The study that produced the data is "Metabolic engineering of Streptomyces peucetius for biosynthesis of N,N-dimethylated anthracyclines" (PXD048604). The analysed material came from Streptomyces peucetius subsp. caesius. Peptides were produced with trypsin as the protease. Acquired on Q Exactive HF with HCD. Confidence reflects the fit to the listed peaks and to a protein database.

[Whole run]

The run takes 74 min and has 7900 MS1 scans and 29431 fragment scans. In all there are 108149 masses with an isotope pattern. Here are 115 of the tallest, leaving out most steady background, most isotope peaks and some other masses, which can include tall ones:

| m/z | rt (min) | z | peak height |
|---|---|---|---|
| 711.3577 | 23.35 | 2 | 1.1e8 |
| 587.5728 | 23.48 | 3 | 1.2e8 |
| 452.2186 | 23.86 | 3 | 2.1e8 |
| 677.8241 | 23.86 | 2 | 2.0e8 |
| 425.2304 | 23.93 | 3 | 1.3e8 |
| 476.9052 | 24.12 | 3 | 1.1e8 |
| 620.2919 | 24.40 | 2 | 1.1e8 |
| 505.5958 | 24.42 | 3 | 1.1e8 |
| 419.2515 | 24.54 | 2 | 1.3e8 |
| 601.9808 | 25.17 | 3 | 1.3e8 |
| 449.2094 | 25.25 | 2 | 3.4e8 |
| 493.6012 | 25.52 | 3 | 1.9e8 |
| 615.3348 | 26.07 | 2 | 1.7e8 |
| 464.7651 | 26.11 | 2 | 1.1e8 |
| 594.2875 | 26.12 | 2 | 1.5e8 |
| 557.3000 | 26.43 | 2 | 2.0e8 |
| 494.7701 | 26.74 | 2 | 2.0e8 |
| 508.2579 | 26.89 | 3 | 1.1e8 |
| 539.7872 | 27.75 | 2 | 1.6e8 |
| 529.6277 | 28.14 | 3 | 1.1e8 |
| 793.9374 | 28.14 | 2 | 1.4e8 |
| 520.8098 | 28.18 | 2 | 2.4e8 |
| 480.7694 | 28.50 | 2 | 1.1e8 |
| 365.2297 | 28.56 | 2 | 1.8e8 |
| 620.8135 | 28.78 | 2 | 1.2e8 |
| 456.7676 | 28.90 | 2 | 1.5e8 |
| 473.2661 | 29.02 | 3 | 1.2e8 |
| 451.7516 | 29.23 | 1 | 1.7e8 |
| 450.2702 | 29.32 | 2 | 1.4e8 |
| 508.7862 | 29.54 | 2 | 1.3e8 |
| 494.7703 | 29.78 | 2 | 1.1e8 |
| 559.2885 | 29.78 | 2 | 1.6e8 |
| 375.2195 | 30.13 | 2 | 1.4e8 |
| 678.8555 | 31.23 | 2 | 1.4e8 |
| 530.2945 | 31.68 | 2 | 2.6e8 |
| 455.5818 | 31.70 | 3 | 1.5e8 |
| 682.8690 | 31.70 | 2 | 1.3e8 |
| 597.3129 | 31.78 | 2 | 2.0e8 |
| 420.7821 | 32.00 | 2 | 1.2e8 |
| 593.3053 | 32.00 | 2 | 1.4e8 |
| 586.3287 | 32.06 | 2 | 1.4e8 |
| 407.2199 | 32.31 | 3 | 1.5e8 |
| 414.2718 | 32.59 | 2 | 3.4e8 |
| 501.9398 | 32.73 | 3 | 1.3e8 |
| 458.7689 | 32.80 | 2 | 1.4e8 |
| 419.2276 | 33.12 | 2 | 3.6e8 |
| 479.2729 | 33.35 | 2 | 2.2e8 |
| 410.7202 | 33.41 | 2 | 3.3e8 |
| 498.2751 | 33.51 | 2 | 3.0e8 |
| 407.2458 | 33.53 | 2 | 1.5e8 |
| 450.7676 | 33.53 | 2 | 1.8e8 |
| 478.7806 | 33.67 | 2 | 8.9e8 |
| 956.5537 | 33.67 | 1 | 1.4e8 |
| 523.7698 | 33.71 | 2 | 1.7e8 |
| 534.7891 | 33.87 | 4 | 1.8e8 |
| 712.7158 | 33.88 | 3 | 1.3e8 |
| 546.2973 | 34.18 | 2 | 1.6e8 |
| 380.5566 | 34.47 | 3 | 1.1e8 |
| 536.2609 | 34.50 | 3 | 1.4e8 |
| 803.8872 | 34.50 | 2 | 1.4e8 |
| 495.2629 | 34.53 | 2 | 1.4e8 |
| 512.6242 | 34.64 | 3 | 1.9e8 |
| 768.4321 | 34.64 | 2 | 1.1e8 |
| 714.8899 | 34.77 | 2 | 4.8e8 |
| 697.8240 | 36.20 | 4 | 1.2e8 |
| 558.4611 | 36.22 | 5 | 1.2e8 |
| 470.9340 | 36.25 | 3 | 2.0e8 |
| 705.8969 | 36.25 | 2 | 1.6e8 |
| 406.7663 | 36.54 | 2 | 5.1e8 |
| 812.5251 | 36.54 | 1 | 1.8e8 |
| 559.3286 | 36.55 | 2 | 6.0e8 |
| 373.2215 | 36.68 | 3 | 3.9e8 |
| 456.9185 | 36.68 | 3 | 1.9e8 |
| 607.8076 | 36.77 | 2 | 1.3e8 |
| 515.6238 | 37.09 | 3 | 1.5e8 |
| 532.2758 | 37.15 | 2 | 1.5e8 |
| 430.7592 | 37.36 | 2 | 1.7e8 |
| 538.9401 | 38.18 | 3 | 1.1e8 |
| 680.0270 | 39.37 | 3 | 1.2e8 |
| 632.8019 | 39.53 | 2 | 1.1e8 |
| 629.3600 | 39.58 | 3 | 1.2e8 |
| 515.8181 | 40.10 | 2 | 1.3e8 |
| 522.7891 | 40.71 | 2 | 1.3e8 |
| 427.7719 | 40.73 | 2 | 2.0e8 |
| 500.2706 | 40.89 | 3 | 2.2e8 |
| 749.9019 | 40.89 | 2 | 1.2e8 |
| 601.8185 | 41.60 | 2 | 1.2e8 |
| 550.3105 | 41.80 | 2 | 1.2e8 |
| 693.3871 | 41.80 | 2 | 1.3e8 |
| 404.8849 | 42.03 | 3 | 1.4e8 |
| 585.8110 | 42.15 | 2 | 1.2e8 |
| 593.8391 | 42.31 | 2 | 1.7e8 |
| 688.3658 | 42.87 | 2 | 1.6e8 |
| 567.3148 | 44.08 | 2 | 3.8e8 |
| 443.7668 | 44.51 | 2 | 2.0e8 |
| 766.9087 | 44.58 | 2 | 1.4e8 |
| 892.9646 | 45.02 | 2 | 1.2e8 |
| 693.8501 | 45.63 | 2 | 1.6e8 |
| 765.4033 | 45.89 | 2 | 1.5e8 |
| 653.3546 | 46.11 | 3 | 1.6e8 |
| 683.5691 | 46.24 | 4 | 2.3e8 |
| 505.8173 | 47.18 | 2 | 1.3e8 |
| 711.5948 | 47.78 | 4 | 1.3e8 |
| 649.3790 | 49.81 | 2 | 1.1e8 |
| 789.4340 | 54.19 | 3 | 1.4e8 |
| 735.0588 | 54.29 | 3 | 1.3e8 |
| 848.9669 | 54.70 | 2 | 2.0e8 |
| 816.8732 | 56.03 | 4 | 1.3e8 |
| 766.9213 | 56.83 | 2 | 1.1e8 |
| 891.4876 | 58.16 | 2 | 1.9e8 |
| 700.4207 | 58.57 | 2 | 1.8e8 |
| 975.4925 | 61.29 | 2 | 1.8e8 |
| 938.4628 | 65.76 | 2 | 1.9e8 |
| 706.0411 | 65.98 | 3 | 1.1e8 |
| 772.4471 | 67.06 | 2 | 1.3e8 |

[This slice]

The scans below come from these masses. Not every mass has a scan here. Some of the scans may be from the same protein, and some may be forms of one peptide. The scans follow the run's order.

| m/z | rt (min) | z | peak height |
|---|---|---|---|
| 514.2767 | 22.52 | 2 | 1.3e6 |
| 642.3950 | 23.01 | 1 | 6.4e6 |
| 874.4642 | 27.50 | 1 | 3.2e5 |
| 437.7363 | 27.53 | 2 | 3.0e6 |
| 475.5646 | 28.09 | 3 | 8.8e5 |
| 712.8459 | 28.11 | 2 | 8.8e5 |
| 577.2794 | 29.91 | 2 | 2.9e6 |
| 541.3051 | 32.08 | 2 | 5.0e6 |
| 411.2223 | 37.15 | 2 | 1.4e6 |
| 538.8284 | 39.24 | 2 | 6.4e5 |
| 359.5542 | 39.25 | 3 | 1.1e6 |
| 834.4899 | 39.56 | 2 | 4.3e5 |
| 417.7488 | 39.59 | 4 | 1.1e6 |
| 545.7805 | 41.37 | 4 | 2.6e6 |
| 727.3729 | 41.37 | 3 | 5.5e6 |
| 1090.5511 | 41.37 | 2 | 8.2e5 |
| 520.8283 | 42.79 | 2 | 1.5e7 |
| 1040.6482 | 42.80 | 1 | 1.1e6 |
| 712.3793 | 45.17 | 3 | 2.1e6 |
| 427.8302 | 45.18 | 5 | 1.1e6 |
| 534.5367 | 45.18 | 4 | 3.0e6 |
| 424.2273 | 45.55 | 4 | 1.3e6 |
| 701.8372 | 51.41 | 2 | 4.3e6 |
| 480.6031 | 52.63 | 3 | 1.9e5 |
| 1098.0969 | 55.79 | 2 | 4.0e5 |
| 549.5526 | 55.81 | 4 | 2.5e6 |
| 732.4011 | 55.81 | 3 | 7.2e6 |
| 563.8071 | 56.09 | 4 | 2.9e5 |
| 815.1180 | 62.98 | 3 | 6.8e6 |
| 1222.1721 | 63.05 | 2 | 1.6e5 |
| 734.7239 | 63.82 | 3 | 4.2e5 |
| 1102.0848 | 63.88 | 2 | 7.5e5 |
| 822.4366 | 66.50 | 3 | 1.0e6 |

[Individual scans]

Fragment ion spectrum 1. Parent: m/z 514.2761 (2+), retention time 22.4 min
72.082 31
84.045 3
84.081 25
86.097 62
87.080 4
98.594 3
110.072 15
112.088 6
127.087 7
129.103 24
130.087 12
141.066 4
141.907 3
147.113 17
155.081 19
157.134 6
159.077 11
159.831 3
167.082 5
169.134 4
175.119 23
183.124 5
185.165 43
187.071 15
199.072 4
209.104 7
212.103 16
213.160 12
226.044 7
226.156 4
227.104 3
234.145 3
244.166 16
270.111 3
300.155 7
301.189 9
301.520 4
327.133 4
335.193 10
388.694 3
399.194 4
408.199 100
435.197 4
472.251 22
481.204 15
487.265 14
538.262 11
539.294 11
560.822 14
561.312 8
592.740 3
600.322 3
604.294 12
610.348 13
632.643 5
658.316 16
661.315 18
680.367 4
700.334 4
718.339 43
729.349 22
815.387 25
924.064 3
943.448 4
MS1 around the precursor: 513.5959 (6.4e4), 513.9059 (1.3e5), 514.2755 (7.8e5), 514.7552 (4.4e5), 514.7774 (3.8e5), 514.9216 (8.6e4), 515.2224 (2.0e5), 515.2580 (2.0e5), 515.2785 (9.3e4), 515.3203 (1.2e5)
Rank 1: VLPGGPGDTSK, probability 0.99
Protein: Glycerol-3-phosphate dehydrogenase/oxidase (OGH68_06955, A0ABY6I2M0)
Fragment assignments: {"immonium V": 72.08, "immonium K-NH3": 84.08, "immonium L/I": 86.10, "internal PG-CO": 127.09, "y1-H2O": 129.10, "y1-NH3": 130.09, "y1": 147.11, "internal PG": 155.08, "a2": 185.17, "internal PGG": 212.10, "b2": 213.16, "y2": 234.15, "internal PGD": 270.11, "internal GPGD": 327.13, "y3": 335.19, "y9-H2O(2+)": 399.19, "y9(2+)": 408.20, "internal PGGPGD": 481.20, "y6": 604.29, "y7": 661.32, "y8": 718.34, "y9": 815.39}

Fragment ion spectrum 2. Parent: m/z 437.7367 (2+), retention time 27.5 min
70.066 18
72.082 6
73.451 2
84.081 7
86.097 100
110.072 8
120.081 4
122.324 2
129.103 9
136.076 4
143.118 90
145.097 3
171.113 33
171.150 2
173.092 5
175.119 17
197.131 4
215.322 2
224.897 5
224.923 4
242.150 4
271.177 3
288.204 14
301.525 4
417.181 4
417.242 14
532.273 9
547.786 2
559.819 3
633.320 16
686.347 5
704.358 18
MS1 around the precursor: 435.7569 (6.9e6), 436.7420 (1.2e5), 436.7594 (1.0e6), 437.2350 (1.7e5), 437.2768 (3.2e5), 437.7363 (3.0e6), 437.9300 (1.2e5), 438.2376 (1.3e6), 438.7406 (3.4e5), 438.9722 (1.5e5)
Rank 1: GLATDEIR, probability 0.99
Protein: Glycerol-3-phosphate dehydrogenase/oxidase (OGH68_06955, A0ABY6I2M0)
Fragment assignments: {"immonium L/I": 86.10, "a2": 143.12, "internal AT-CO": 145.10, "b2": 171.11, "internal AT": 173.09, "y1": 175.12, "b3": 242.15, "y2-NH3": 271.18, "y2": 288.20, "y3": 417.24, "y4": 532.27, "y5": 633.32, "y6-H2O": 686.35, "y6": 704.36}

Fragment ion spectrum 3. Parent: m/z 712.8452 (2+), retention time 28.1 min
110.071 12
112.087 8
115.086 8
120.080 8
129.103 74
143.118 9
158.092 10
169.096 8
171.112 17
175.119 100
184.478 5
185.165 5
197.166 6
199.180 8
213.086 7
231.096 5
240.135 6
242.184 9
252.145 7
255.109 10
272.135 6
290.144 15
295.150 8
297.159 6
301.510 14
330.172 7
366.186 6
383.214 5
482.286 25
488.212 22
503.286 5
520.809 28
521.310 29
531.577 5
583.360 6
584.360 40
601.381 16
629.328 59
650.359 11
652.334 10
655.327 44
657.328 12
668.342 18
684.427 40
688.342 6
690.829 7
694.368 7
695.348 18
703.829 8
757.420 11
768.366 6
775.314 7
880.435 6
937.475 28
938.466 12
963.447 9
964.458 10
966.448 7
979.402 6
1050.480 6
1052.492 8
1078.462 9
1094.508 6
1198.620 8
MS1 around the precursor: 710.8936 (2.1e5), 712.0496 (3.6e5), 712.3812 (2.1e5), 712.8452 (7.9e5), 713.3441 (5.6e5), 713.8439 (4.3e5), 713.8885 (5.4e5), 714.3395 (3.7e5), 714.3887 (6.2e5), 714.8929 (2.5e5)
Rank 1: DRTDGTEFGVTAR, probability 0.99
Protein: Glycerol-3-phosphate dehydrogenase/oxidase (OGH68_06955, A0ABY6I2M0)
Fragment assignments: {"immonium R-NH3": 112.09, "immonium F": 120.08, "y1-NH3": 158.09, "y1": 175.12, "b2-NH3": 255.11, "b2": 272.14, "y3-NH3": 330.17, "b4": 488.21, "y5": 503.29, "y6": 650.36, "y12(2+)": 655.33, "p-H2O(2+)": 703.83, "b7": 775.31, "y8": 880.44, "y9": 937.48, "b9": 979.40, "a10": 1050.48, "y10": 1052.49, "b10": 1078.46}

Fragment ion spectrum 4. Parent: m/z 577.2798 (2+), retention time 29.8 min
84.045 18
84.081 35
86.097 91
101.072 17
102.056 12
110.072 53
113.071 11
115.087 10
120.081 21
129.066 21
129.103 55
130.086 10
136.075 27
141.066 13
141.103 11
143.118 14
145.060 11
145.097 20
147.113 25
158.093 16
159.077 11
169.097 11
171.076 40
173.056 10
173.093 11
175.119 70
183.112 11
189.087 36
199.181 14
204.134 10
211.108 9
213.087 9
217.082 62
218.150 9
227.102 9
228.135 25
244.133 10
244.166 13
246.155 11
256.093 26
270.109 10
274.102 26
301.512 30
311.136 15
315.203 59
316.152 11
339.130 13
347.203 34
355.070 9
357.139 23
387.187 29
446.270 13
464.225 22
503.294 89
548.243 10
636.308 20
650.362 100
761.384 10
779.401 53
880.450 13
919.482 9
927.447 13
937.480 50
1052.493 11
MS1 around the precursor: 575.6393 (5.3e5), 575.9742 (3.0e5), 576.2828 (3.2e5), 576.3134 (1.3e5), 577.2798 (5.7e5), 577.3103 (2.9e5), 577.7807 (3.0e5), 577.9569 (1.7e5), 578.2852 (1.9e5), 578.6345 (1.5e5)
Relative to scan 3, the neutral mass is about 271.13 Da lighter. The peaks in common include scan 3's y1, y5, y6, y8, y9 and y10. Moved by the same mass: that scan's b4 to 217.08 (b2 here).
Rank 1: TDGTEFGVTAR, probability 0.99
Protein: Glycerol-3-phosphate dehydrogenase/oxidase (OGH68_06955, A0ABY6I2M0)
Fragment assignments: {"immonium E-H2O": 84.05, "immonium E": 102.06, "immonium F": 120.08, "internal GT-H2O": 141.07, "internal DG-CO": 145.06, "internal TA-CO": 145.10, "y1-NH3": 158.09, "internal GT": 159.08, "internal DG": 173.06, "internal TA": 173.09, "y1": 175.12, "a2": 189.09, "b2": 217.08, "y2": 246.16, "b3-H2O": 256.09, "b3": 274.10, "y3": 347.20, "b4-H2O": 357.14, "y4": 446.27, "y5": 503.29, "y6": 650.36, "y7-H2O": 761.38, "y7": 779.40, "y8": 880.45, "y9": 937.48, "y10": 1052.49}

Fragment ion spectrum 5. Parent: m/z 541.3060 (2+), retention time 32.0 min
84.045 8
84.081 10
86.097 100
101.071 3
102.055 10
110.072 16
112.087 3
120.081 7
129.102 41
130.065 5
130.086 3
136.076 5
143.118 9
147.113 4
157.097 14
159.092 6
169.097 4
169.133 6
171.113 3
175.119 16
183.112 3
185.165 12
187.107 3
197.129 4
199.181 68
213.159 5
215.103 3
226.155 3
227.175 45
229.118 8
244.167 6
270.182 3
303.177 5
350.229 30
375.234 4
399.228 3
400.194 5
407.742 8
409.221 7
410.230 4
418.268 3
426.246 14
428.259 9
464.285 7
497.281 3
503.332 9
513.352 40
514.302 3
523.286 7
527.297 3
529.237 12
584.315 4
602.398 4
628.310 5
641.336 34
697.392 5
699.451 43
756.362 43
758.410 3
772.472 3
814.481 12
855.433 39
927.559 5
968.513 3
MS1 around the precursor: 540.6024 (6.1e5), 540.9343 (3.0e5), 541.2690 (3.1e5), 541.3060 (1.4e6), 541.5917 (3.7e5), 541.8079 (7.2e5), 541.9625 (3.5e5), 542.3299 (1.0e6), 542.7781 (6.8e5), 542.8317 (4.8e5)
Rank 1: LLVDGGTPGPR, probability 0.99
Protein: Glycerol-3-phosphate dehydrogenase/oxidase (OGH68_06955, A0ABY6I2M0)
Fragment assignments: {"immonium L/I": 86.10, "immonium R-NH3": 112.09, "y1": 175.12, "internal LV-CO": 185.17, "internal VD-CO": 187.11, "a2": 199.18, "internal LV": 213.16, "internal VD": 215.10, "b2": 227.18, "y4-NH3": 409.22, "y4": 426.25, "y5": 527.30, "y6": 584.32, "y7": 641.34, "y8": 756.36, "y9": 855.43, "y10": 968.51}

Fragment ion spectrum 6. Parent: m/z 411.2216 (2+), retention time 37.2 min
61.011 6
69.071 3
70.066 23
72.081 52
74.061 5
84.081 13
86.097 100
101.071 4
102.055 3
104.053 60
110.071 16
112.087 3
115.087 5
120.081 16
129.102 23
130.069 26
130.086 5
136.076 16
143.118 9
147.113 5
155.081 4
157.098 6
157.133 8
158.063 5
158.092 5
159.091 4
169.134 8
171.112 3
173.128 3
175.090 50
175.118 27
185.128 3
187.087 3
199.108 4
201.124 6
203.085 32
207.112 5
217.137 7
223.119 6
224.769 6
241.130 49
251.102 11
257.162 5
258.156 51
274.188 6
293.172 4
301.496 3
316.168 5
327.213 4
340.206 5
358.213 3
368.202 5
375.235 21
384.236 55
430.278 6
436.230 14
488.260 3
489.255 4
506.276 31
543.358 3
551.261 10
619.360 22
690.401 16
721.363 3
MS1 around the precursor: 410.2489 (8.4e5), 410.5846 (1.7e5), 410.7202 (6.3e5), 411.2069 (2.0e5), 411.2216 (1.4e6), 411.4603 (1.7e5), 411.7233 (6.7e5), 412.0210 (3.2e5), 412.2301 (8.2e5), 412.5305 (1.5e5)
Rank 1: MALMTVR, probability 0.99
Protein: Glycerol-3-phosphate dehydrogenase/oxidase (OGH68_06955, A0ABY6I2M0)
Fragment assignments: {"immonium V": 72.08, "immonium T": 74.06, "immonium L/I": 86.10, "immonium M": 104.05, "immonium R-NH3": 112.09, "internal AL-CO": 157.13, "y1-NH3": 158.09, "internal TV-CO": 173.13, "a2": 175.09, "y1": 175.12, "internal AL": 185.13, "internal TV": 201.12, "b2": 203.09, "y2-NH3": 257.16, "y2": 274.19, "b3": 316.17, "y3": 375.24, "y4-H2O": 488.26, "y4": 506.28, "y5": 619.36, "y6": 690.40}

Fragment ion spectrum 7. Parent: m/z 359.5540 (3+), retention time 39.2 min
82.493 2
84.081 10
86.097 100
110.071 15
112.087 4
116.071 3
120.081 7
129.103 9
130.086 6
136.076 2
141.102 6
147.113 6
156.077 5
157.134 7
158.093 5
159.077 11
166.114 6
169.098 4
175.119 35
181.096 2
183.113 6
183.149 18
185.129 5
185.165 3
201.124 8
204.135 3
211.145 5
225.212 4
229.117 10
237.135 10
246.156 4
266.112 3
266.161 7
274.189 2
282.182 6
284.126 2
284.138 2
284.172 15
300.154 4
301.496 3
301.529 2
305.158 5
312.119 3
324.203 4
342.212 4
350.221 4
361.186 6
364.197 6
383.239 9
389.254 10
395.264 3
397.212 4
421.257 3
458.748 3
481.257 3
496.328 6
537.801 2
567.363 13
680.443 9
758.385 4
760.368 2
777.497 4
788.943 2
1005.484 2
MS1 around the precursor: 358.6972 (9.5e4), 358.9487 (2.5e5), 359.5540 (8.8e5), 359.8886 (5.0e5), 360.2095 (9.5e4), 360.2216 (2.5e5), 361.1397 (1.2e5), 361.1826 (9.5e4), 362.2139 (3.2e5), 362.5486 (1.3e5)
Rank 1: LDAPLAIVHK, probability 0.99
Protein: Ribose-phosphate pyrophosphokinase (prs, A0ABY6I6D7)
Fragment assignments: {"immonium K-NH3": 84.08, "immonium L/I": 86.10, "immonium H": 110.07, "y1-H2O": 129.10, "y1-NH3": 130.09, "internal AP-CO": 141.10, "y1": 147.11, "internal LA-CO": 157.13, "internal AP": 169.10, "internal PL-CO": 183.15, "internal LA": 185.13, "a2": 201.12, "internal PL": 211.15, "b2": 229.12, "internal VH": 237.14, "y2-H2O": 266.16, "internal APL": 282.18, "internal DAP": 284.13, "y2": 284.17, "b3": 300.15, "internal IVH": 350.22, "y3": 383.24, "y7(2+)": 389.25, "internal PLAI": 395.26, "b4": 397.21, "internal AIVH": 421.26, "y4": 496.33, "y5": 567.36, "y6": 680.44, "y7": 777.50}

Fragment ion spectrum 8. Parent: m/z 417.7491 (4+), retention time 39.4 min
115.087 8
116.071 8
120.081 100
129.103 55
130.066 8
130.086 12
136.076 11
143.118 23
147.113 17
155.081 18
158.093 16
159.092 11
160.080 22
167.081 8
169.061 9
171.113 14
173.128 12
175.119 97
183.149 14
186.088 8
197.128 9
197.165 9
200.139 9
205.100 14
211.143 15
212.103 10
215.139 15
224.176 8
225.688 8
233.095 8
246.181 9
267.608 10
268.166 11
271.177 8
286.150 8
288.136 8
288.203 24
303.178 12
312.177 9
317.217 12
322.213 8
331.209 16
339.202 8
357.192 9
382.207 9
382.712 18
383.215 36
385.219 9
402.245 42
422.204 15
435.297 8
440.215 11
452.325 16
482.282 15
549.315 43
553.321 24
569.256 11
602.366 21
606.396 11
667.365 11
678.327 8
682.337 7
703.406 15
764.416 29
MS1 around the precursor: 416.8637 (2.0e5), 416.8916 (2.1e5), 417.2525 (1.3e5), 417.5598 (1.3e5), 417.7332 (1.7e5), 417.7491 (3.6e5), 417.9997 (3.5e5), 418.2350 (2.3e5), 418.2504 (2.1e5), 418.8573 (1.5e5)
Rank 1: KLPLPGIANPNAVAHR, probability 0.99
Protein: Glycerol-3-phosphate dehydrogenase/oxidase (OGH68_06955, A0ABY6I2M0)
Fragment assignments: {"y1-NH3": 158.09, "y1": 175.12, "b2-H2O": 224.18, "internal LPG": 268.17, "y2": 312.18, "b3-NH3": 322.21, "internal PGIA": 339.20, "internal PNAV": 382.21, "y7(2+)": 382.71, "y3": 383.22, "b4-NH3": 435.30, "b4": 452.33, "y4": 482.28, "y5": 553.32, "b6": 606.40, "y6": 667.37, "y7": 764.42}

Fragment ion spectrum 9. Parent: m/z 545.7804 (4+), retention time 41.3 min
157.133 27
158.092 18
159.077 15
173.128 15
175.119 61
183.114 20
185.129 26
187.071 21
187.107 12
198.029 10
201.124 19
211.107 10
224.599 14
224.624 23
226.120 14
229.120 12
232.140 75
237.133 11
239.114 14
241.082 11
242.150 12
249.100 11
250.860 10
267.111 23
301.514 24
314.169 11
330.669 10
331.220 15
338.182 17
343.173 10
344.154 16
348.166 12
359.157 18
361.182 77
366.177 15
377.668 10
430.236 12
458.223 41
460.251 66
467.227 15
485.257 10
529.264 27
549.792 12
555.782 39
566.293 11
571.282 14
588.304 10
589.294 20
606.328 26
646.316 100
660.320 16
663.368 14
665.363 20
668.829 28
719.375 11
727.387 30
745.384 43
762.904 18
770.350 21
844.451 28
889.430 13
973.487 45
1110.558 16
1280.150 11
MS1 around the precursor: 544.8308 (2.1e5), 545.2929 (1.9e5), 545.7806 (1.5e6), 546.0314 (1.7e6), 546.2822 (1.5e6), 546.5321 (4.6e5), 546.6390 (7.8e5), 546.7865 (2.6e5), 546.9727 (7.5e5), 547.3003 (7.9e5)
Rank 1: DKDVANQVTVHEVVGEVEGR, probability 0.99
Protein: Ribose-phosphate pyrophosphokinase (prs, A0ABY6I6D7)
Fragment assignments: {"y1-NH3": 158.09, "internal GE-CO": 159.08, "internal VT-CO": 173.13, "y1": 175.12, "internal VT-H2O": 183.11, "internal GE": 187.07, "internal VT": 201.12, "internal EV-H2O": 211.11, "b2-H2O": 226.12, "internal EV": 229.12, "y2": 232.14, "internal VH": 237.13, "internal HE-CO": 239.11, "internal HE-H2O": 249.10, "internal HE": 267.11, "internal TVH": 338.18, "y3-H2O": 343.17, "y3-NH3": 344.15, "internal VHE-H2O": 348.17, "b3": 359.16, "y3": 361.18, "internal VHE": 366.18, "b7-NH3(2+)": 377.67, "b4": 458.22, "y4": 460.25, "internal TVHE": 467.23, "b5": 529.26, "y10(2+)": 555.78, "y5-H2O": 571.28, "y5": 589.29, "y6": 646.32, "b12-NH3(2+)": 660.32, "b12(2+)": 668.83, "y7": 745.38, "y8": 844.45, "y9": 973.49, "y10": 1110.56}

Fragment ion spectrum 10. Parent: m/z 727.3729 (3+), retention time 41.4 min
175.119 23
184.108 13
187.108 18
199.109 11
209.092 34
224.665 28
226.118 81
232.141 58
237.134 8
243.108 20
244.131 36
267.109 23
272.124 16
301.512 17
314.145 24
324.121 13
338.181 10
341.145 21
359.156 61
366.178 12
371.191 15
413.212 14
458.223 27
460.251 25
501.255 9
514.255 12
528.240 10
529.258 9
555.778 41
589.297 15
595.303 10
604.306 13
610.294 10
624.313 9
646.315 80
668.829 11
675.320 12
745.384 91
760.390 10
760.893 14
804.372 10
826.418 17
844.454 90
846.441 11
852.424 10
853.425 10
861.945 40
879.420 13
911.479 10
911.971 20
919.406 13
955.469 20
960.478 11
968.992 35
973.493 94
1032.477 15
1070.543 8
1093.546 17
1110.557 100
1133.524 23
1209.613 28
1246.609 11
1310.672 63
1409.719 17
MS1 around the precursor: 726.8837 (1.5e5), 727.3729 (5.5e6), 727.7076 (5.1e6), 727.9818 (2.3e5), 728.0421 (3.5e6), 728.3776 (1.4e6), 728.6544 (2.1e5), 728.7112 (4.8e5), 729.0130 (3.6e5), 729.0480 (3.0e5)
The same neutral mass as scan 9, at another charge and at about the same time. Shared peaks include scan 9's y4, y5, y6, y7, y8, y9, y10 and y10(2+).
Rank 1: DKDVANQVTVHEVVGEVEGR, probability 0.99
Protein: Ribose-phosphate pyrophosphokinase (prs, A0ABY6I6D7)
Fragment assignments: {"y1": 175.12, "b2-H2O": 226.12, "y2": 232.14, "internal VH": 237.13, "internal NQ": 243.11, "b2": 244.13, "internal HE": 267.11, "internal ANQ": 314.15, "internal TVH": 338.18, "b3-H2O": 341.15, "b3": 359.16, "internal VHE": 366.18, "internal VANQ": 413.21, "b4": 458.22, "y4": 460.25, "b5": 529.26, "y10(2+)": 555.78, "y5": 589.30, "b11-H2O(2+)": 595.30, "b11(2+)": 604.31, "y6": 646.32, "b12(2+)": 668.83, "y7": 745.38, "y14-H2O(2+)": 760.39, "y14-NH3(2+)": 760.89, "y15(2+)": 826.42, "y8": 844.45, "b8-H2O": 852.42, "y16-NH3(2+)": 853.43, "y16(2+)": 861.95, "y17(2+)": 911.48, "y9-H2O": 955.47, "y18-NH3(2+)": 960.48, "y18(2+)": 968.99, "y9": 973.49, "b10": 1070.54, "y10": 1110.56, "y11": 1209.61, "y12": 1310.67, "y13": 1409.72}

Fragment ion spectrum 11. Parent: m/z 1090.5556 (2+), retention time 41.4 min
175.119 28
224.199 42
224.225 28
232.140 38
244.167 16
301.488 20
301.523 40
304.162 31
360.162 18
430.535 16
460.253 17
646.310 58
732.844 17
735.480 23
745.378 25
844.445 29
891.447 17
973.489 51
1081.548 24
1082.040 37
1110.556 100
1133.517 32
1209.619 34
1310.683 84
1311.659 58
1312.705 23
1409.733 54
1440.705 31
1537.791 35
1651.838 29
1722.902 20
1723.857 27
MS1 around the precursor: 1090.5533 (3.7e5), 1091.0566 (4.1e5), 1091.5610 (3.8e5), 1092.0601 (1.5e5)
The same neutral mass as scan 10, in a different charge state and at about the same time. Recurring here: scan 10's y6, y7, y8, y9, y10, y11, y12 and y13.
Rank 1: DKDVANQVTVHEVVGEVEGR, probability 0.99
Protein: Ribose-phosphate pyrophosphokinase (prs, A0ABY6I6D7)
Fragment assignments: {"y1": 175.12, "y2": 232.14, "y4": 460.25, "y6": 646.31, "y7": 745.38, "y8": 844.45, "y9": 973.49, "p-H2O(2+)": 1081.55, "p-NH3(2+)": 1082.04, "y10": 1110.56, "y11": 1209.62, "y12": 1310.68, "y13": 1409.73, "y14": 1537.79, "y15": 1651.84, "y16": 1722.90}

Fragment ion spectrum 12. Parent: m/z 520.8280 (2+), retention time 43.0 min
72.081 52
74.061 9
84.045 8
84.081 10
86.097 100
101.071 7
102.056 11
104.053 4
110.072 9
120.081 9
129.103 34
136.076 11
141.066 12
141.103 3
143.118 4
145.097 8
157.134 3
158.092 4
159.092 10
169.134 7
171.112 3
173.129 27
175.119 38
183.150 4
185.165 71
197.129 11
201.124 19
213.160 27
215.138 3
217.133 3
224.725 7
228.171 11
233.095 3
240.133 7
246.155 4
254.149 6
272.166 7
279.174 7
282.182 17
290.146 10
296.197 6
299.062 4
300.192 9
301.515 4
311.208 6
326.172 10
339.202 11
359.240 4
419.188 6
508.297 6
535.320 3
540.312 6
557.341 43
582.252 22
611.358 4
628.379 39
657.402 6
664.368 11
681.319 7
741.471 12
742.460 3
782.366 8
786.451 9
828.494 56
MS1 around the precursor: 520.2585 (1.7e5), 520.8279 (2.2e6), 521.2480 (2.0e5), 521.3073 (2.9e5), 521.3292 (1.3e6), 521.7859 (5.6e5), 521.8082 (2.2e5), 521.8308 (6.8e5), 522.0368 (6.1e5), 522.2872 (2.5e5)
Rank 1: VLSIAPTIAR, probability 0.99
Protein: Ribose-phosphate pyrophosphokinase (prs, A0ABY6I6D7)
Fragment assignments: {"immonium V": 72.08, "immonium T": 74.06, "immonium L/I": 86.10, "y1-NH3": 158.09, "internal LS-CO": 173.13, "y1": 175.12, "a2": 185.17, "internal TI-H2O": 197.13, "internal LS": 201.12, "b2": 213.16, "internal TI": 215.14, "y2": 246.16, "y5(2+)": 279.17, "b3-H2O": 282.18, "b3": 300.19, "y3": 359.24, "y5-NH3": 540.31, "y5": 557.34, "y6": 628.38, "y8": 828.49}

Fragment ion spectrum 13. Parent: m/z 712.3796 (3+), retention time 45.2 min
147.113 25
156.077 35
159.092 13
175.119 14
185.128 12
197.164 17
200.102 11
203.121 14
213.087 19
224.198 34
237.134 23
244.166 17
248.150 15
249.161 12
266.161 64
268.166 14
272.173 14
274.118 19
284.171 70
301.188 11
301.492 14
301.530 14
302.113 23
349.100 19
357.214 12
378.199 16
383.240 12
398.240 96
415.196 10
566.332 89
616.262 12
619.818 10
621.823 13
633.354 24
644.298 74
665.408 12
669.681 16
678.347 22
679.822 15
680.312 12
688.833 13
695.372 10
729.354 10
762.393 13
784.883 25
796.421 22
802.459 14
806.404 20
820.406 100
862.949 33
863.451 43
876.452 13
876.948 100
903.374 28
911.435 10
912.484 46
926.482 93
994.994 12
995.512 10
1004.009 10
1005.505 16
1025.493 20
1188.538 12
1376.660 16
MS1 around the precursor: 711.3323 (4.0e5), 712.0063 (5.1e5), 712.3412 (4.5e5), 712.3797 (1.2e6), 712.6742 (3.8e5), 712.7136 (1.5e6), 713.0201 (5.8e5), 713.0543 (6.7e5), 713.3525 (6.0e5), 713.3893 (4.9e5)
Compared with scan 7, the neutral mass is about 1058.48 Da heavier. Shared peaks include that scan's y1, y2 and y3.
Rank 1: VADRWC(+57.02)DRLDAPLAIVHK, probability 0.90
Protein: Ribose-phosphate pyrophosphokinase (prs, A0ABY6I6D7)
Fragment assignments: {"y1": 147.11, "immonium W": 159.09, "y2-H2O": 266.16, "y2": 284.17, "y3": 383.24, "b10(2+)": 644.30, "b11(2+)": 679.82, "b13(2+)": 784.88, "b14(2+)": 820.41, "b15(2+)": 876.95, "b7": 903.37, "b16(2+)": 926.48, "b17(2+)": 994.99}

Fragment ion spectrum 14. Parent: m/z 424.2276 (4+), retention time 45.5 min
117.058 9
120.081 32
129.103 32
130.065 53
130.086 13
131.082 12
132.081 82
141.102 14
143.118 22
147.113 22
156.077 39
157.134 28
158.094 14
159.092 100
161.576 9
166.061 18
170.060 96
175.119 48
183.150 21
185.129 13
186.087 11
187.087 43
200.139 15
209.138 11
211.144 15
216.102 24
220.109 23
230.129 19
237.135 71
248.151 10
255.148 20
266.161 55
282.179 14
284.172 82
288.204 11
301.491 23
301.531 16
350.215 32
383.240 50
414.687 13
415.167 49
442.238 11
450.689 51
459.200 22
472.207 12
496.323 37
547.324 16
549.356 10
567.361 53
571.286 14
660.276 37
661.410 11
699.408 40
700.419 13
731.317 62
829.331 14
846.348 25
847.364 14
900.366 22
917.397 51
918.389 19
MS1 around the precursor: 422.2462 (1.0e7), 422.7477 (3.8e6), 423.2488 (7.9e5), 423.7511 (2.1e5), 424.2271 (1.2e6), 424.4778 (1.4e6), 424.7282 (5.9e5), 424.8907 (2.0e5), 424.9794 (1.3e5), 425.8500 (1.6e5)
Against scan 13, this peptide measures about 441.24 Da lighter. Shared peaks include that scan's y1, y2 and y3. Shifted by that mass, divided by the ion's charge: scan 13's b11(2+) to 459.20 (b7(2+) here).
Rank 1: WC(+57.02)DRLDAPLAIVHK, probability 0.99
Protein: Ribose-phosphate pyrophosphokinase (prs, A0ABY6I6D7)
Fragment assignments: {"y1-H2O": 129.10, "y1-NH3": 130.09, "y1": 147.11, "immonium W": 159.09, "y2-H2O": 266.16, "internal APL": 282.18, "y2": 284.17, "y3": 383.24, "b6-NH3(2+)": 415.17, "b7-NH3(2+)": 450.69, "b7(2+)": 459.20, "y4": 496.32, "y5": 567.36, "b5": 731.32, "b6-NH3": 829.33, "b6": 846.35, "b7-NH3": 900.37, "b7": 917.40}

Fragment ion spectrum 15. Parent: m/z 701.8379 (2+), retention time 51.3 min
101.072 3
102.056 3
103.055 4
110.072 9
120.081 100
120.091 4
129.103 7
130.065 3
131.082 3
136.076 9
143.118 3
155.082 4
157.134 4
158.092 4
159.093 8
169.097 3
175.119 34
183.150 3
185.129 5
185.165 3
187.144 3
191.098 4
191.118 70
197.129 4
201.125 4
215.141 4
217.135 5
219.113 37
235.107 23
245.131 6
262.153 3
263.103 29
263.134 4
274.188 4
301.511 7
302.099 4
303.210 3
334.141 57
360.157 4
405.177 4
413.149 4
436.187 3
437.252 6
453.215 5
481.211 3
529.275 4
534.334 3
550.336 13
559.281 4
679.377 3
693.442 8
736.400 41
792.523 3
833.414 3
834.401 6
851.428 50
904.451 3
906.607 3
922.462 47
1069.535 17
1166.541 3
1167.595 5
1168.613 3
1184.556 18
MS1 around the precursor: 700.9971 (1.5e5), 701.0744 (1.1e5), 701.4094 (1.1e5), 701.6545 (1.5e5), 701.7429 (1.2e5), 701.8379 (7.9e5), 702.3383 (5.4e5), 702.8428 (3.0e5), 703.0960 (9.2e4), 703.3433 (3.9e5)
Rank 1: AFDFAN(+0.98)GEIYVR, probability 0.99
Protein: Ribose-phosphate pyrophosphokinase (prs, A0ABY6I6D7)
Fragment assignments: {"immonium E": 102.06, "immonium F": 120.08, "immonium Y": 136.08, "y1-NH3": 158.09, "y1": 175.12, "a2": 191.12, "b2": 219.11, "internal FD-CO": 235.11, "internal FD": 263.10, "y2": 274.19, "internal N(+0.98)GE": 302.10, "b3": 334.14, "y3": 437.25, "a4": 453.22, "b4": 481.21, "y4": 550.34, "y5": 679.38, "y6": 736.40, "y7-H2O": 833.41, "y7-NH3": 834.40, "y7": 851.43, "y8-H2O": 904.45, "y8": 922.46, "y9": 1069.54, "y10-H2O": 1166.54, "y10": 1184.56}

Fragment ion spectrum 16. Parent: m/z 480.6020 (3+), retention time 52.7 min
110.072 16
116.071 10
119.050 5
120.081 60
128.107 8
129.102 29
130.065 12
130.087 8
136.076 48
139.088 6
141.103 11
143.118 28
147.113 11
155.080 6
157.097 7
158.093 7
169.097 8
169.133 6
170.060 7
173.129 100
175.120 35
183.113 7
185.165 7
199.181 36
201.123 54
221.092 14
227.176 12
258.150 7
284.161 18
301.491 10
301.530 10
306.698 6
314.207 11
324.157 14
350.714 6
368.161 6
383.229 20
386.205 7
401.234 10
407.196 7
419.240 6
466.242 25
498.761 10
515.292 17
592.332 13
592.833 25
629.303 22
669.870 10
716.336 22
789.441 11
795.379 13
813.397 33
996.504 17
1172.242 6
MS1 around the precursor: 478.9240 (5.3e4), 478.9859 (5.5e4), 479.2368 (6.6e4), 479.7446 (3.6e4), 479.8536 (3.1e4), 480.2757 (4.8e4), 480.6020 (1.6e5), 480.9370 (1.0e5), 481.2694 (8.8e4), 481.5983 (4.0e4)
Rank 1: SITVIIPSYGYAR, probability 0.99
Protein: Ribose-phosphate pyrophosphokinase (prs, A0ABY6I6D7)
Fragment assignments: {"immonium Y": 136.08, "y1-NH3": 158.09, "a2": 173.13, "y1": 175.12, "b2-H2O": 183.11, "internal II-CO": 199.18, "b2": 201.12, "internal YG": 221.09, "internal II": 227.18, "b3-H2O": 284.16, "internal ITV": 314.21, "b4-H2O": 383.23, "b4": 401.23, "y7(2+)": 407.20, "y4": 466.24, "y5": 629.30, "y6": 716.34, "y7-H2O": 795.38, "y7": 813.40}

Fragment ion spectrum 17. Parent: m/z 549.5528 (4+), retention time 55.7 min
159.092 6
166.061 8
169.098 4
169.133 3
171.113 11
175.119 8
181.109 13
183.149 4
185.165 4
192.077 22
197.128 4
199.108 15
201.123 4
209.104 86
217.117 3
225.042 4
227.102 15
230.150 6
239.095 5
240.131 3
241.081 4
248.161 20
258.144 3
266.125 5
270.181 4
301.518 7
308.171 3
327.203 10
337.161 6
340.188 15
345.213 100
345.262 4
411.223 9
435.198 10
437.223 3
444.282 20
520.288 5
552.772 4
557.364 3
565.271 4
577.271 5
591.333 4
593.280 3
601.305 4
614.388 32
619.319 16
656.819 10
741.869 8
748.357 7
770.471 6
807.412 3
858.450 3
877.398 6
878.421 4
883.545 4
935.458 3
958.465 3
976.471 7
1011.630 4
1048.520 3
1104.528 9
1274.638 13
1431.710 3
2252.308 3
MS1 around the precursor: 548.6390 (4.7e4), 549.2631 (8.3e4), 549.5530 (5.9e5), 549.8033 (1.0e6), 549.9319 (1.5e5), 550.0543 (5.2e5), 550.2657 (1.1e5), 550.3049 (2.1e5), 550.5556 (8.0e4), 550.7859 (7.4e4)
Rank 1: AHPELAEEVAHQLGVGLVPTK, probability 0.99
Protein: Ribose-phosphate pyrophosphokinase (prs, A0ABY6I6D7)
Fragment assignments: {"internal VP-CO": 169.13, "internal VA": 171.11, "a2": 181.11, "internal VP": 197.13, "internal PT": 199.11, "b2": 209.10, "internal PE": 227.10, "y2-H2O": 230.15, "y2": 248.16, "internal HQ": 266.13, "y5-H2O(2+)": 270.18, "internal VAH": 308.17, "y3-H2O": 327.20, "internal AHQ": 337.16, "internal PEL": 340.19, "y3": 345.21, "internal PELA": 411.22, "b4": 435.20, "y4": 444.28, "y5": 557.36, "b6-H2O": 601.31, "y6": 614.39, "b6": 619.32, "b12(2+)": 656.82, "b14(2+)": 741.87, "b7": 748.36, "y8": 770.47, "b8": 877.40, "y9": 883.55, "b9-H2O": 958.47, "b9": 976.47, "y10": 1011.63}

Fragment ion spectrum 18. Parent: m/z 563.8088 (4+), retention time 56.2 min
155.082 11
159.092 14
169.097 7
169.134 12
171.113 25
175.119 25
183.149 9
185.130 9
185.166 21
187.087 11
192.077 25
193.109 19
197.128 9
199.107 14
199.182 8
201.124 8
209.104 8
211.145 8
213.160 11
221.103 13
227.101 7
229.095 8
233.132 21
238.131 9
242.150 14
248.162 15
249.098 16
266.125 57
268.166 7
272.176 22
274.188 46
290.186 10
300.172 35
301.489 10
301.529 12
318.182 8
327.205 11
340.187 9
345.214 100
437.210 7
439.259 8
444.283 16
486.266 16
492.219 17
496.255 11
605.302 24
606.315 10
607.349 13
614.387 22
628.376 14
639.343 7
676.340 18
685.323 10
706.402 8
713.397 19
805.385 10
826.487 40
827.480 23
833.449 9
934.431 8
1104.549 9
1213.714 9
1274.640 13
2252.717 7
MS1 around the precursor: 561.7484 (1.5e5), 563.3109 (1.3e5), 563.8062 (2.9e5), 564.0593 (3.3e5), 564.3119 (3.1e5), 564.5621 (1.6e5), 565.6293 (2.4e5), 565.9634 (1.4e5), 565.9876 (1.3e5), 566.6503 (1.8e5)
Relative to scan 17, this peptide measures about 57.02 Da heavier. Shared peaks include scan 17's y2, y3, y4 and y6. Shifted by that mass: scan 17's b2 to 266.13, b4 to 492.22, b6 to 676.34, b7 to 805.39, b8 to 934.43.
Rank 1: (+57.02)-AHPELAEEVAHQLGVGLVPTK, probability 0.55; alternatively AH(+57.02)PELAEEVAHQLGVGLVPTK, probability 0.15
Protein: Ribose-phosphate pyrophosphokinase (prs, A0ABY6I6D7), if the peptide is right
Fragment assignments under the best match: {"a2": 238.13, "y2": 248.16, "b2": 266.13, "y3-H2O": 327.21, "internal PEL": 340.19, "y3": 345.21, "y4": 444.28, "b4": 492.22, "b5": 605.30, "y6": 614.39, "b6": 676.34, "b12(2+)": 685.32, "b7": 805.39, "b8": 934.43, "b10": 1104.55}

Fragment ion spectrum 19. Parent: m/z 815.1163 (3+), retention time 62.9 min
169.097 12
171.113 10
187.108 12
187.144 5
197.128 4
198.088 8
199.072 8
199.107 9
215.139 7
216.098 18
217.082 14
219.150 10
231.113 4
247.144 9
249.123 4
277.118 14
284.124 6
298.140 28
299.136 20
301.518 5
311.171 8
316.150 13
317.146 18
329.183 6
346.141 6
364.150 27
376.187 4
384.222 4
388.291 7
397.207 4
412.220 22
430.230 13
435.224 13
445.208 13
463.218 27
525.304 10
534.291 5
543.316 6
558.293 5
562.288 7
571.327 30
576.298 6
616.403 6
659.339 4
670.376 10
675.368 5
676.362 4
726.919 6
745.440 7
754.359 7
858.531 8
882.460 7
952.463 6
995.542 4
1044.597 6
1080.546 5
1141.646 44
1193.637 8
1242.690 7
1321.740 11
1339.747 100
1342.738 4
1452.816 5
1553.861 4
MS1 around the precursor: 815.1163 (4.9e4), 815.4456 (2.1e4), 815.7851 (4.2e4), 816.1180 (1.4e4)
Rank 1: VSEFVLTNTLPTPGELELDKIK, probability 0.99
Protein: Ribose-phosphate pyrophosphokinase (prs, A0ABY6I6D7)
Fragment assignments: {"b2-H2O": 169.10, "internal PT-CO": 171.11, "b2": 187.11, "internal LT-CO": 187.14, "internal LT-H2O": 197.13, "internal TN-H2O": 198.09, "internal SE-H2O": 199.07, "internal PT": 199.11, "internal LT": 215.14, "internal TN": 216.10, "internal SE": 217.08, "internal FV-CO": 219.15, "internal FV": 247.14, "internal EF-CO": 249.12, "internal EF": 277.12, "internal PGE": 284.12, "b3-H2O": 298.14, "internal TNT-H2O": 299.14, "internal LTN-H2O": 311.17, "b3": 316.15, "internal TNT": 317.15, "internal LTN": 329.18, "internal SEF-H2O": 346.14, "internal SEF": 364.15, "internal EFV": 376.19, "y3": 388.29, "internal PGEL": 397.21, "internal LTNT": 430.23, "a4": 435.22, "b4-H2O": 445.21, "b4": 463.22, "a5": 534.29, "b5": 562.29, "y10(2+)": 571.33, "y5": 616.40, "y12(2+)": 670.38, "b6": 675.37, "y13(2+)": 726.92, "y6": 745.44, "y7": 858.53, "y9": 1044.60, "y10": 1141.65, "y11": 1242.69, "y12-H2O": 1321.74, "y12": 1339.75, "y13": 1452.82, "y14": 1553.86}

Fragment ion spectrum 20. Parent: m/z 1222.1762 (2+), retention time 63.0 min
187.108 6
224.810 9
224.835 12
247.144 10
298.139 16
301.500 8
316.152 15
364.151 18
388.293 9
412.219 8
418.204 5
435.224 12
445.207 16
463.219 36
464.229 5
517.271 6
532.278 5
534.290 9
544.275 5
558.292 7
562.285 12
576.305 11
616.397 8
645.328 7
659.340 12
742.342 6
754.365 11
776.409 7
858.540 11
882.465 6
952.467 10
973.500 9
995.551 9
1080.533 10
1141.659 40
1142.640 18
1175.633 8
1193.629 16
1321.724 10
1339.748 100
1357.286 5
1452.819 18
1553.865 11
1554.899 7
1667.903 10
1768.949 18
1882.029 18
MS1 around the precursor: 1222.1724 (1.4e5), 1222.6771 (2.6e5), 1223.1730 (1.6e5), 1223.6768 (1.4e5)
Same neutral mass as scan 19, in a different charge state and at about the same time. The peaks in common include scan 19's b5, y3, y5, y7, y10, y12, y13 and y14.
Rank 1: VSEFVLTNTLPTPGELELDKIK, probability 0.99
Protein: Ribose-phosphate pyrophosphokinase (prs, A0ABY6I6D7)
Fragment assignments: {"b2": 187.11, "internal FV": 247.14, "b3-H2O": 298.14, "b3": 316.15, "internal SEF": 364.15, "y3": 388.29, "a4": 435.22, "b4-H2O": 445.21, "b4": 463.22, "a5": 534.29, "b5-H2O": 544.28, "b5": 562.29, "y5": 616.40, "b7": 776.41, "y7": 858.54, "b9-H2O": 973.50, "y10": 1141.66, "y12-H2O": 1321.72, "y12": 1339.75, "y13": 1452.82, "y14": 1553.87, "y15": 1667.90, "y16": 1768.95, "y17": 1882.03}

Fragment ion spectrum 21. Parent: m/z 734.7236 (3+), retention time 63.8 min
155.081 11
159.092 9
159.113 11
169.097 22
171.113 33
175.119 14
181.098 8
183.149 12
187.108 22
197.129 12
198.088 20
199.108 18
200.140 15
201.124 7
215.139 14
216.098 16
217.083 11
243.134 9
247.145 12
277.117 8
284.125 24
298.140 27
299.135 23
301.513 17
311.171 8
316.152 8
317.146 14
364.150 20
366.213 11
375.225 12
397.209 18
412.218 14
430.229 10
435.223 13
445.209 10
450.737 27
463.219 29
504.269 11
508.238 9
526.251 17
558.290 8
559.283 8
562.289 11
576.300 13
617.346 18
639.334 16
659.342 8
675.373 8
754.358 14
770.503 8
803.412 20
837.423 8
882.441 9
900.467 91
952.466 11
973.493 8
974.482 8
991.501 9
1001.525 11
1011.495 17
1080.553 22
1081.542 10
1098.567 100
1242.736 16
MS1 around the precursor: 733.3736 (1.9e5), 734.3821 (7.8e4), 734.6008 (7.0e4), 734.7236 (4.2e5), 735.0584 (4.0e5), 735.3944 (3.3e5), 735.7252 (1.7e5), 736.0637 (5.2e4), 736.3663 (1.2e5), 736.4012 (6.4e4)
Compared with scan 19, the neutral mass is about 241.18 Da lighter. Recurring here: that scan's b2, b3, b4, b5 and b6. Shifted by that mass: scan 19's y5 to 375.23 (y3 here), y6 to 504.27 (y4 here), y7 to 617.35 (y5 here), y9 to 803.41 (y7 here), y10 to 900.47 (y8 here).
Rank 1: VSEFVLTNTLPTPGELELDK, probability 0.99
Protein: Ribose-phosphate pyrophosphokinase (prs, A0ABY6I6D7)
Fragment assignments: {"internal PG": 155.08, "a2": 159.11, "b2-H2O": 169.10, "internal PT-CO": 171.11, "internal PT-H2O": 181.10, "b2": 187.11, "internal LT-H2O": 197.13, "internal TN-H2O": 198.09, "internal PT": 199.11, "internal LT": 215.14, "internal TN": 216.10, "internal SE": 217.08, "internal EL": 243.13, "internal FV": 247.15, "internal EF": 277.12, "internal PGE": 284.13, "b3-H2O": 298.14, "internal TNT-H2O": 299.14, "b3": 316.15, "internal TNT": 317.15, "internal SEF": 364.15, "y3": 375.23, "internal PGEL": 397.21, "internal LTNT": 430.23, "a4": 435.22, "b4-H2O": 445.21, "y8(2+)": 450.74, "b4": 463.22, "y4": 504.27, "internal PGELE": 526.25, "b5": 562.29, "y5": 617.35, "internal PGELEL": 639.33, "b6": 675.37, "y7": 803.41, "y8": 900.47, "b9-H2O": 973.49, "b9-NH3": 974.48, "b9": 991.50, "y9": 1001.53, "y10-H2O": 1080.55, "y10-NH3": 1081.54, "y10": 1098.57}

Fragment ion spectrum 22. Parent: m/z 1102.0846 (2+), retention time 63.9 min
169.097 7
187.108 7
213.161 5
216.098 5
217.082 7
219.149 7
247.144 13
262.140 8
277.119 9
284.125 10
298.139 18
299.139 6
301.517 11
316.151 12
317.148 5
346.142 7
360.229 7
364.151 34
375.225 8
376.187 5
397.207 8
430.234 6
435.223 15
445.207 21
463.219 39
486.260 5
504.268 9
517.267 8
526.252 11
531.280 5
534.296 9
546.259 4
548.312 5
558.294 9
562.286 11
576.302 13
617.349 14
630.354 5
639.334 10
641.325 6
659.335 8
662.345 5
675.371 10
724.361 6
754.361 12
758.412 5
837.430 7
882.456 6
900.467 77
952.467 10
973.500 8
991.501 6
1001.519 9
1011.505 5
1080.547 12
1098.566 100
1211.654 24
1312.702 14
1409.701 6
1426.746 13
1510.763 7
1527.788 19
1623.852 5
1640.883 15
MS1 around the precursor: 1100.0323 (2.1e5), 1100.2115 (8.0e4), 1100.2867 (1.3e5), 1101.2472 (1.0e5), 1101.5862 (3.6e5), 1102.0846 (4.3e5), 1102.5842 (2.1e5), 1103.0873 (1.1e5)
Rank 1: VSEFVLTNTLPTPGELELDK via the M+1 peak, probability 0.99
Protein: Ribose-phosphate pyrophosphokinase (prs, A0ABY6I6D7)
Fragment assignments: {"b2-H2O": 169.10, "b2": 187.11, "internal VL": 213.16, "internal TN": 216.10, "internal SE": 217.08, "internal FV-CO": 219.15, "internal FV": 247.14, "y2": 262.14, "internal EF": 277.12, "internal PGE": 284.13, "b3-H2O": 298.14, "b3": 316.15, "internal TNT": 317.15, "internal SEF-H2O": 346.14, "internal FVL": 360.23, "internal SEF": 364.15, "y3": 375.23, "internal EFV": 376.19, "internal PGEL": 397.21, "a4": 435.22, "b4-H2O": 445.21, "b4": 463.22, "y4-H2O": 486.26, "y4": 504.27, "internal PGELE": 526.25, "a5": 534.30, "b5": 562.29, "y5": 617.35, "internal PGELEL": 639.33, "b6": 675.37, "b7-H2O": 758.41, "y8-H2O": 882.46, "y8": 900.47, "b9-H2O": 973.50, "b9": 991.50, "y9": 1001.52, "y10-H2O": 1080.55, "y10": 1098.57, "y11": 1211.65, "y12": 1312.70, "y13-NH3": 1409.70, "y13": 1426.75, "y14-NH3": 1510.76, "y14": 1527.79, "y15-NH3": 1623.85, "y15": 1640.88}

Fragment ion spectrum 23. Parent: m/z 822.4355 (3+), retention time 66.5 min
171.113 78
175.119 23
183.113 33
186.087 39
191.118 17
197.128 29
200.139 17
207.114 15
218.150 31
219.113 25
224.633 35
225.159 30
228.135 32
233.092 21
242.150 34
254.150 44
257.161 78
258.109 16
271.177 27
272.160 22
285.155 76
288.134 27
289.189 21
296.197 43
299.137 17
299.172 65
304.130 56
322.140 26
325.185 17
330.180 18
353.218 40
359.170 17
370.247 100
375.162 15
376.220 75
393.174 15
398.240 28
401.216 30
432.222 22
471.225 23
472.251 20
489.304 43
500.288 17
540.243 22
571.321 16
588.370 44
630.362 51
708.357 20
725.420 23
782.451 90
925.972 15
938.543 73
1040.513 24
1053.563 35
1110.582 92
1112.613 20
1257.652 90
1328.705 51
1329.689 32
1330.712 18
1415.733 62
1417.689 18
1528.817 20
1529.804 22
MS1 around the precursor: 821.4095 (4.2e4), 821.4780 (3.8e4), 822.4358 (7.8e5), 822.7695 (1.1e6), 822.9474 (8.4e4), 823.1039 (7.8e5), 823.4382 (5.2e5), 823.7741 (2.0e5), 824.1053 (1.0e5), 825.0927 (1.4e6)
Rank 1: LGAGVFAYSALSAFGDGVGHVISAAK, probability 0.99
Protein: Glycerol-3-phosphate dehydrogenase/oxidase (OGH68_06955, A0ABY6I2M0)
Fragment assignments: {"b2": 171.11, "internal GAG": 186.09, "internal FA-CO": 191.12, "y2-H2O": 200.14, "y2": 218.15, "internal FA": 219.11, "internal AGV": 228.14, "b3": 242.15, "y3-H2O": 271.18, "y3-NH3": 272.16, "internal GAGV": 285.16, "y3": 289.19, "b4": 299.17, "internal AYS-H2O": 304.13, "internal AYS": 322.14, "a5": 370.25, "y4": 376.22, "internal AYSA": 393.17, "b5": 398.24, "y5": 489.30, "y6": 588.37, "y15(2+)": 708.36, "y7": 725.42, "y8": 782.45, "y10": 938.54, "y11": 1053.56, "y12": 1110.58, "y13": 1257.65, "y14": 1328.71, "y15": 1415.73, "y16": 1528.82}

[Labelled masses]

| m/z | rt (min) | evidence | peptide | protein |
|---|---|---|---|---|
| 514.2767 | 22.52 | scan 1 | VLPGGPGDTSK | Glycerol-3-phosphate dehydrogenase/oxidase (A0ABY6I2M0) |
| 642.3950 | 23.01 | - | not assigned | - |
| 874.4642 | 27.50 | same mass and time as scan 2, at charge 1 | GLATDEIR | Glycerol-3-phosphate dehydrogenase/oxidase (A0ABY6I2M0) |
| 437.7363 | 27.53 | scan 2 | GLATDEIR | Glycerol-3-phosphate dehydrogenase/oxidase (A0ABY6I2M0) |
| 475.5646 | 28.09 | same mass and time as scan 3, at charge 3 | DRTDGTEFGVTAR | Glycerol-3-phosphate dehydrogenase/oxidase (A0ABY6I2M0) |
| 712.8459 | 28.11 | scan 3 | DRTDGTEFGVTAR | Glycerol-3-phosphate dehydrogenase/oxidase (A0ABY6I2M0) |
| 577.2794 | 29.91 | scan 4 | TDGTEFGVTAR | Glycerol-3-phosphate dehydrogenase/oxidase (A0ABY6I2M0) |
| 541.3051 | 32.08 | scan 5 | LLVDGGTPGPR | Glycerol-3-phosphate dehydrogenase/oxidase (A0ABY6I2M0) |
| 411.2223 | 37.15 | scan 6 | MALMTVR | Glycerol-3-phosphate dehydrogenase/oxidase (A0ABY6I2M0) |
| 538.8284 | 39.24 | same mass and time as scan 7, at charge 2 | LDAPLAIVHK | prs |
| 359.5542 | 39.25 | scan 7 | LDAPLAIVHK | prs |
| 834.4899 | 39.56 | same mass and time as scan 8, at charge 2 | KLPLPGIANPNAVAHR | Glycerol-3-phosphate dehydrogenase/oxidase (A0ABY6I2M0) |
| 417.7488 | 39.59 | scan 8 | KLPLPGIANPNAVAHR | Glycerol-3-phosphate dehydrogenase/oxidase (A0ABY6I2M0) |
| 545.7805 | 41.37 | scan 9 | DKDVANQVTVHEVVGEVEGR | prs |
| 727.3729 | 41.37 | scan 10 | DKDVANQVTVHEVVGEVEGR | prs |
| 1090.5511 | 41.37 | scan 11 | DKDVANQVTVHEVVGEVEGR | prs |
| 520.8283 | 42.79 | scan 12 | VLSIAPTIAR | prs |
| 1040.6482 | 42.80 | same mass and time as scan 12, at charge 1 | VLSIAPTIAR | prs |
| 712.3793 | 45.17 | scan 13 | VADRWC(+57.02)DRLDAPLAIVHK | prs |
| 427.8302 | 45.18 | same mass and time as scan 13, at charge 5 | VADRWC(+57.02)DRLDAPLAIVHK | prs |
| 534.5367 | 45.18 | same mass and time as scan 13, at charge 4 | VADRWC(+57.02)DRLDAPLAIVHK | prs |
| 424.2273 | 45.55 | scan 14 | WC(+57.02)DRLDAPLAIVHK | prs |
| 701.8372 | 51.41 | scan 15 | AFDFAN(+0.98)GEIYVR | prs |
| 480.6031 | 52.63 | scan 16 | SITVIIPSYGYAR | prs |
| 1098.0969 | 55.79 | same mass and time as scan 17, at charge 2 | AHPELAEEVAHQLGVGLVPTK | prs |
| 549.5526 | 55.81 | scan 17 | AHPELAEEVAHQLGVGLVPTK | prs |
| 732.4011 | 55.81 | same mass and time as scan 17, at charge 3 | AHPELAEEVAHQLGVGLVPTK | prs |
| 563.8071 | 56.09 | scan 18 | (+57.02)-AHPELAEEVAHQLGVGLVPTK (uncertain) | prs, if the peptide is right |
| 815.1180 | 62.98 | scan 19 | VSEFVLTNTLPTPGELELDKIK | prs |
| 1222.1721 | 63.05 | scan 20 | VSEFVLTNTLPTPGELELDKIK | prs |
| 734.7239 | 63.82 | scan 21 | VSEFVLTNTLPTPGELELDK | prs |
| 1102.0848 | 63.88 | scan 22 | VSEFVLTNTLPTPGELELDK via the M+1 peak | prs |
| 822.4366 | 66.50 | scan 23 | LGAGVFAYSALSAFGDGVGHVISAAK | Glycerol-3-phosphate dehydrogenase/oxidase (A0ABY6I2M0) |

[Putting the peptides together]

- Scans 1, 2, 3, 4, 5, 6, 8 and 23: 8 peptides of Glycerol-3-phosphate dehydrogenase/oxidase (OGH68_06955, A0ABY6I2M0). These scans cover residues 139-164, 193-199, 231-243, 360-370, 427-453 and 524-531 of its 541 residues.
- Scans 7, 9, 10, 11, 12, 13, 14, 15, 16, 17, 19, 20, 21 and 22: 10 peptides of Ribose-phosphate pyrophosphokinase (prs, A0ABY6I6D7). These scans cover residues 19-51, 92-104, 184-201, 204-223 and 275-306 of its 325 residues. Scan 18 may belong here too.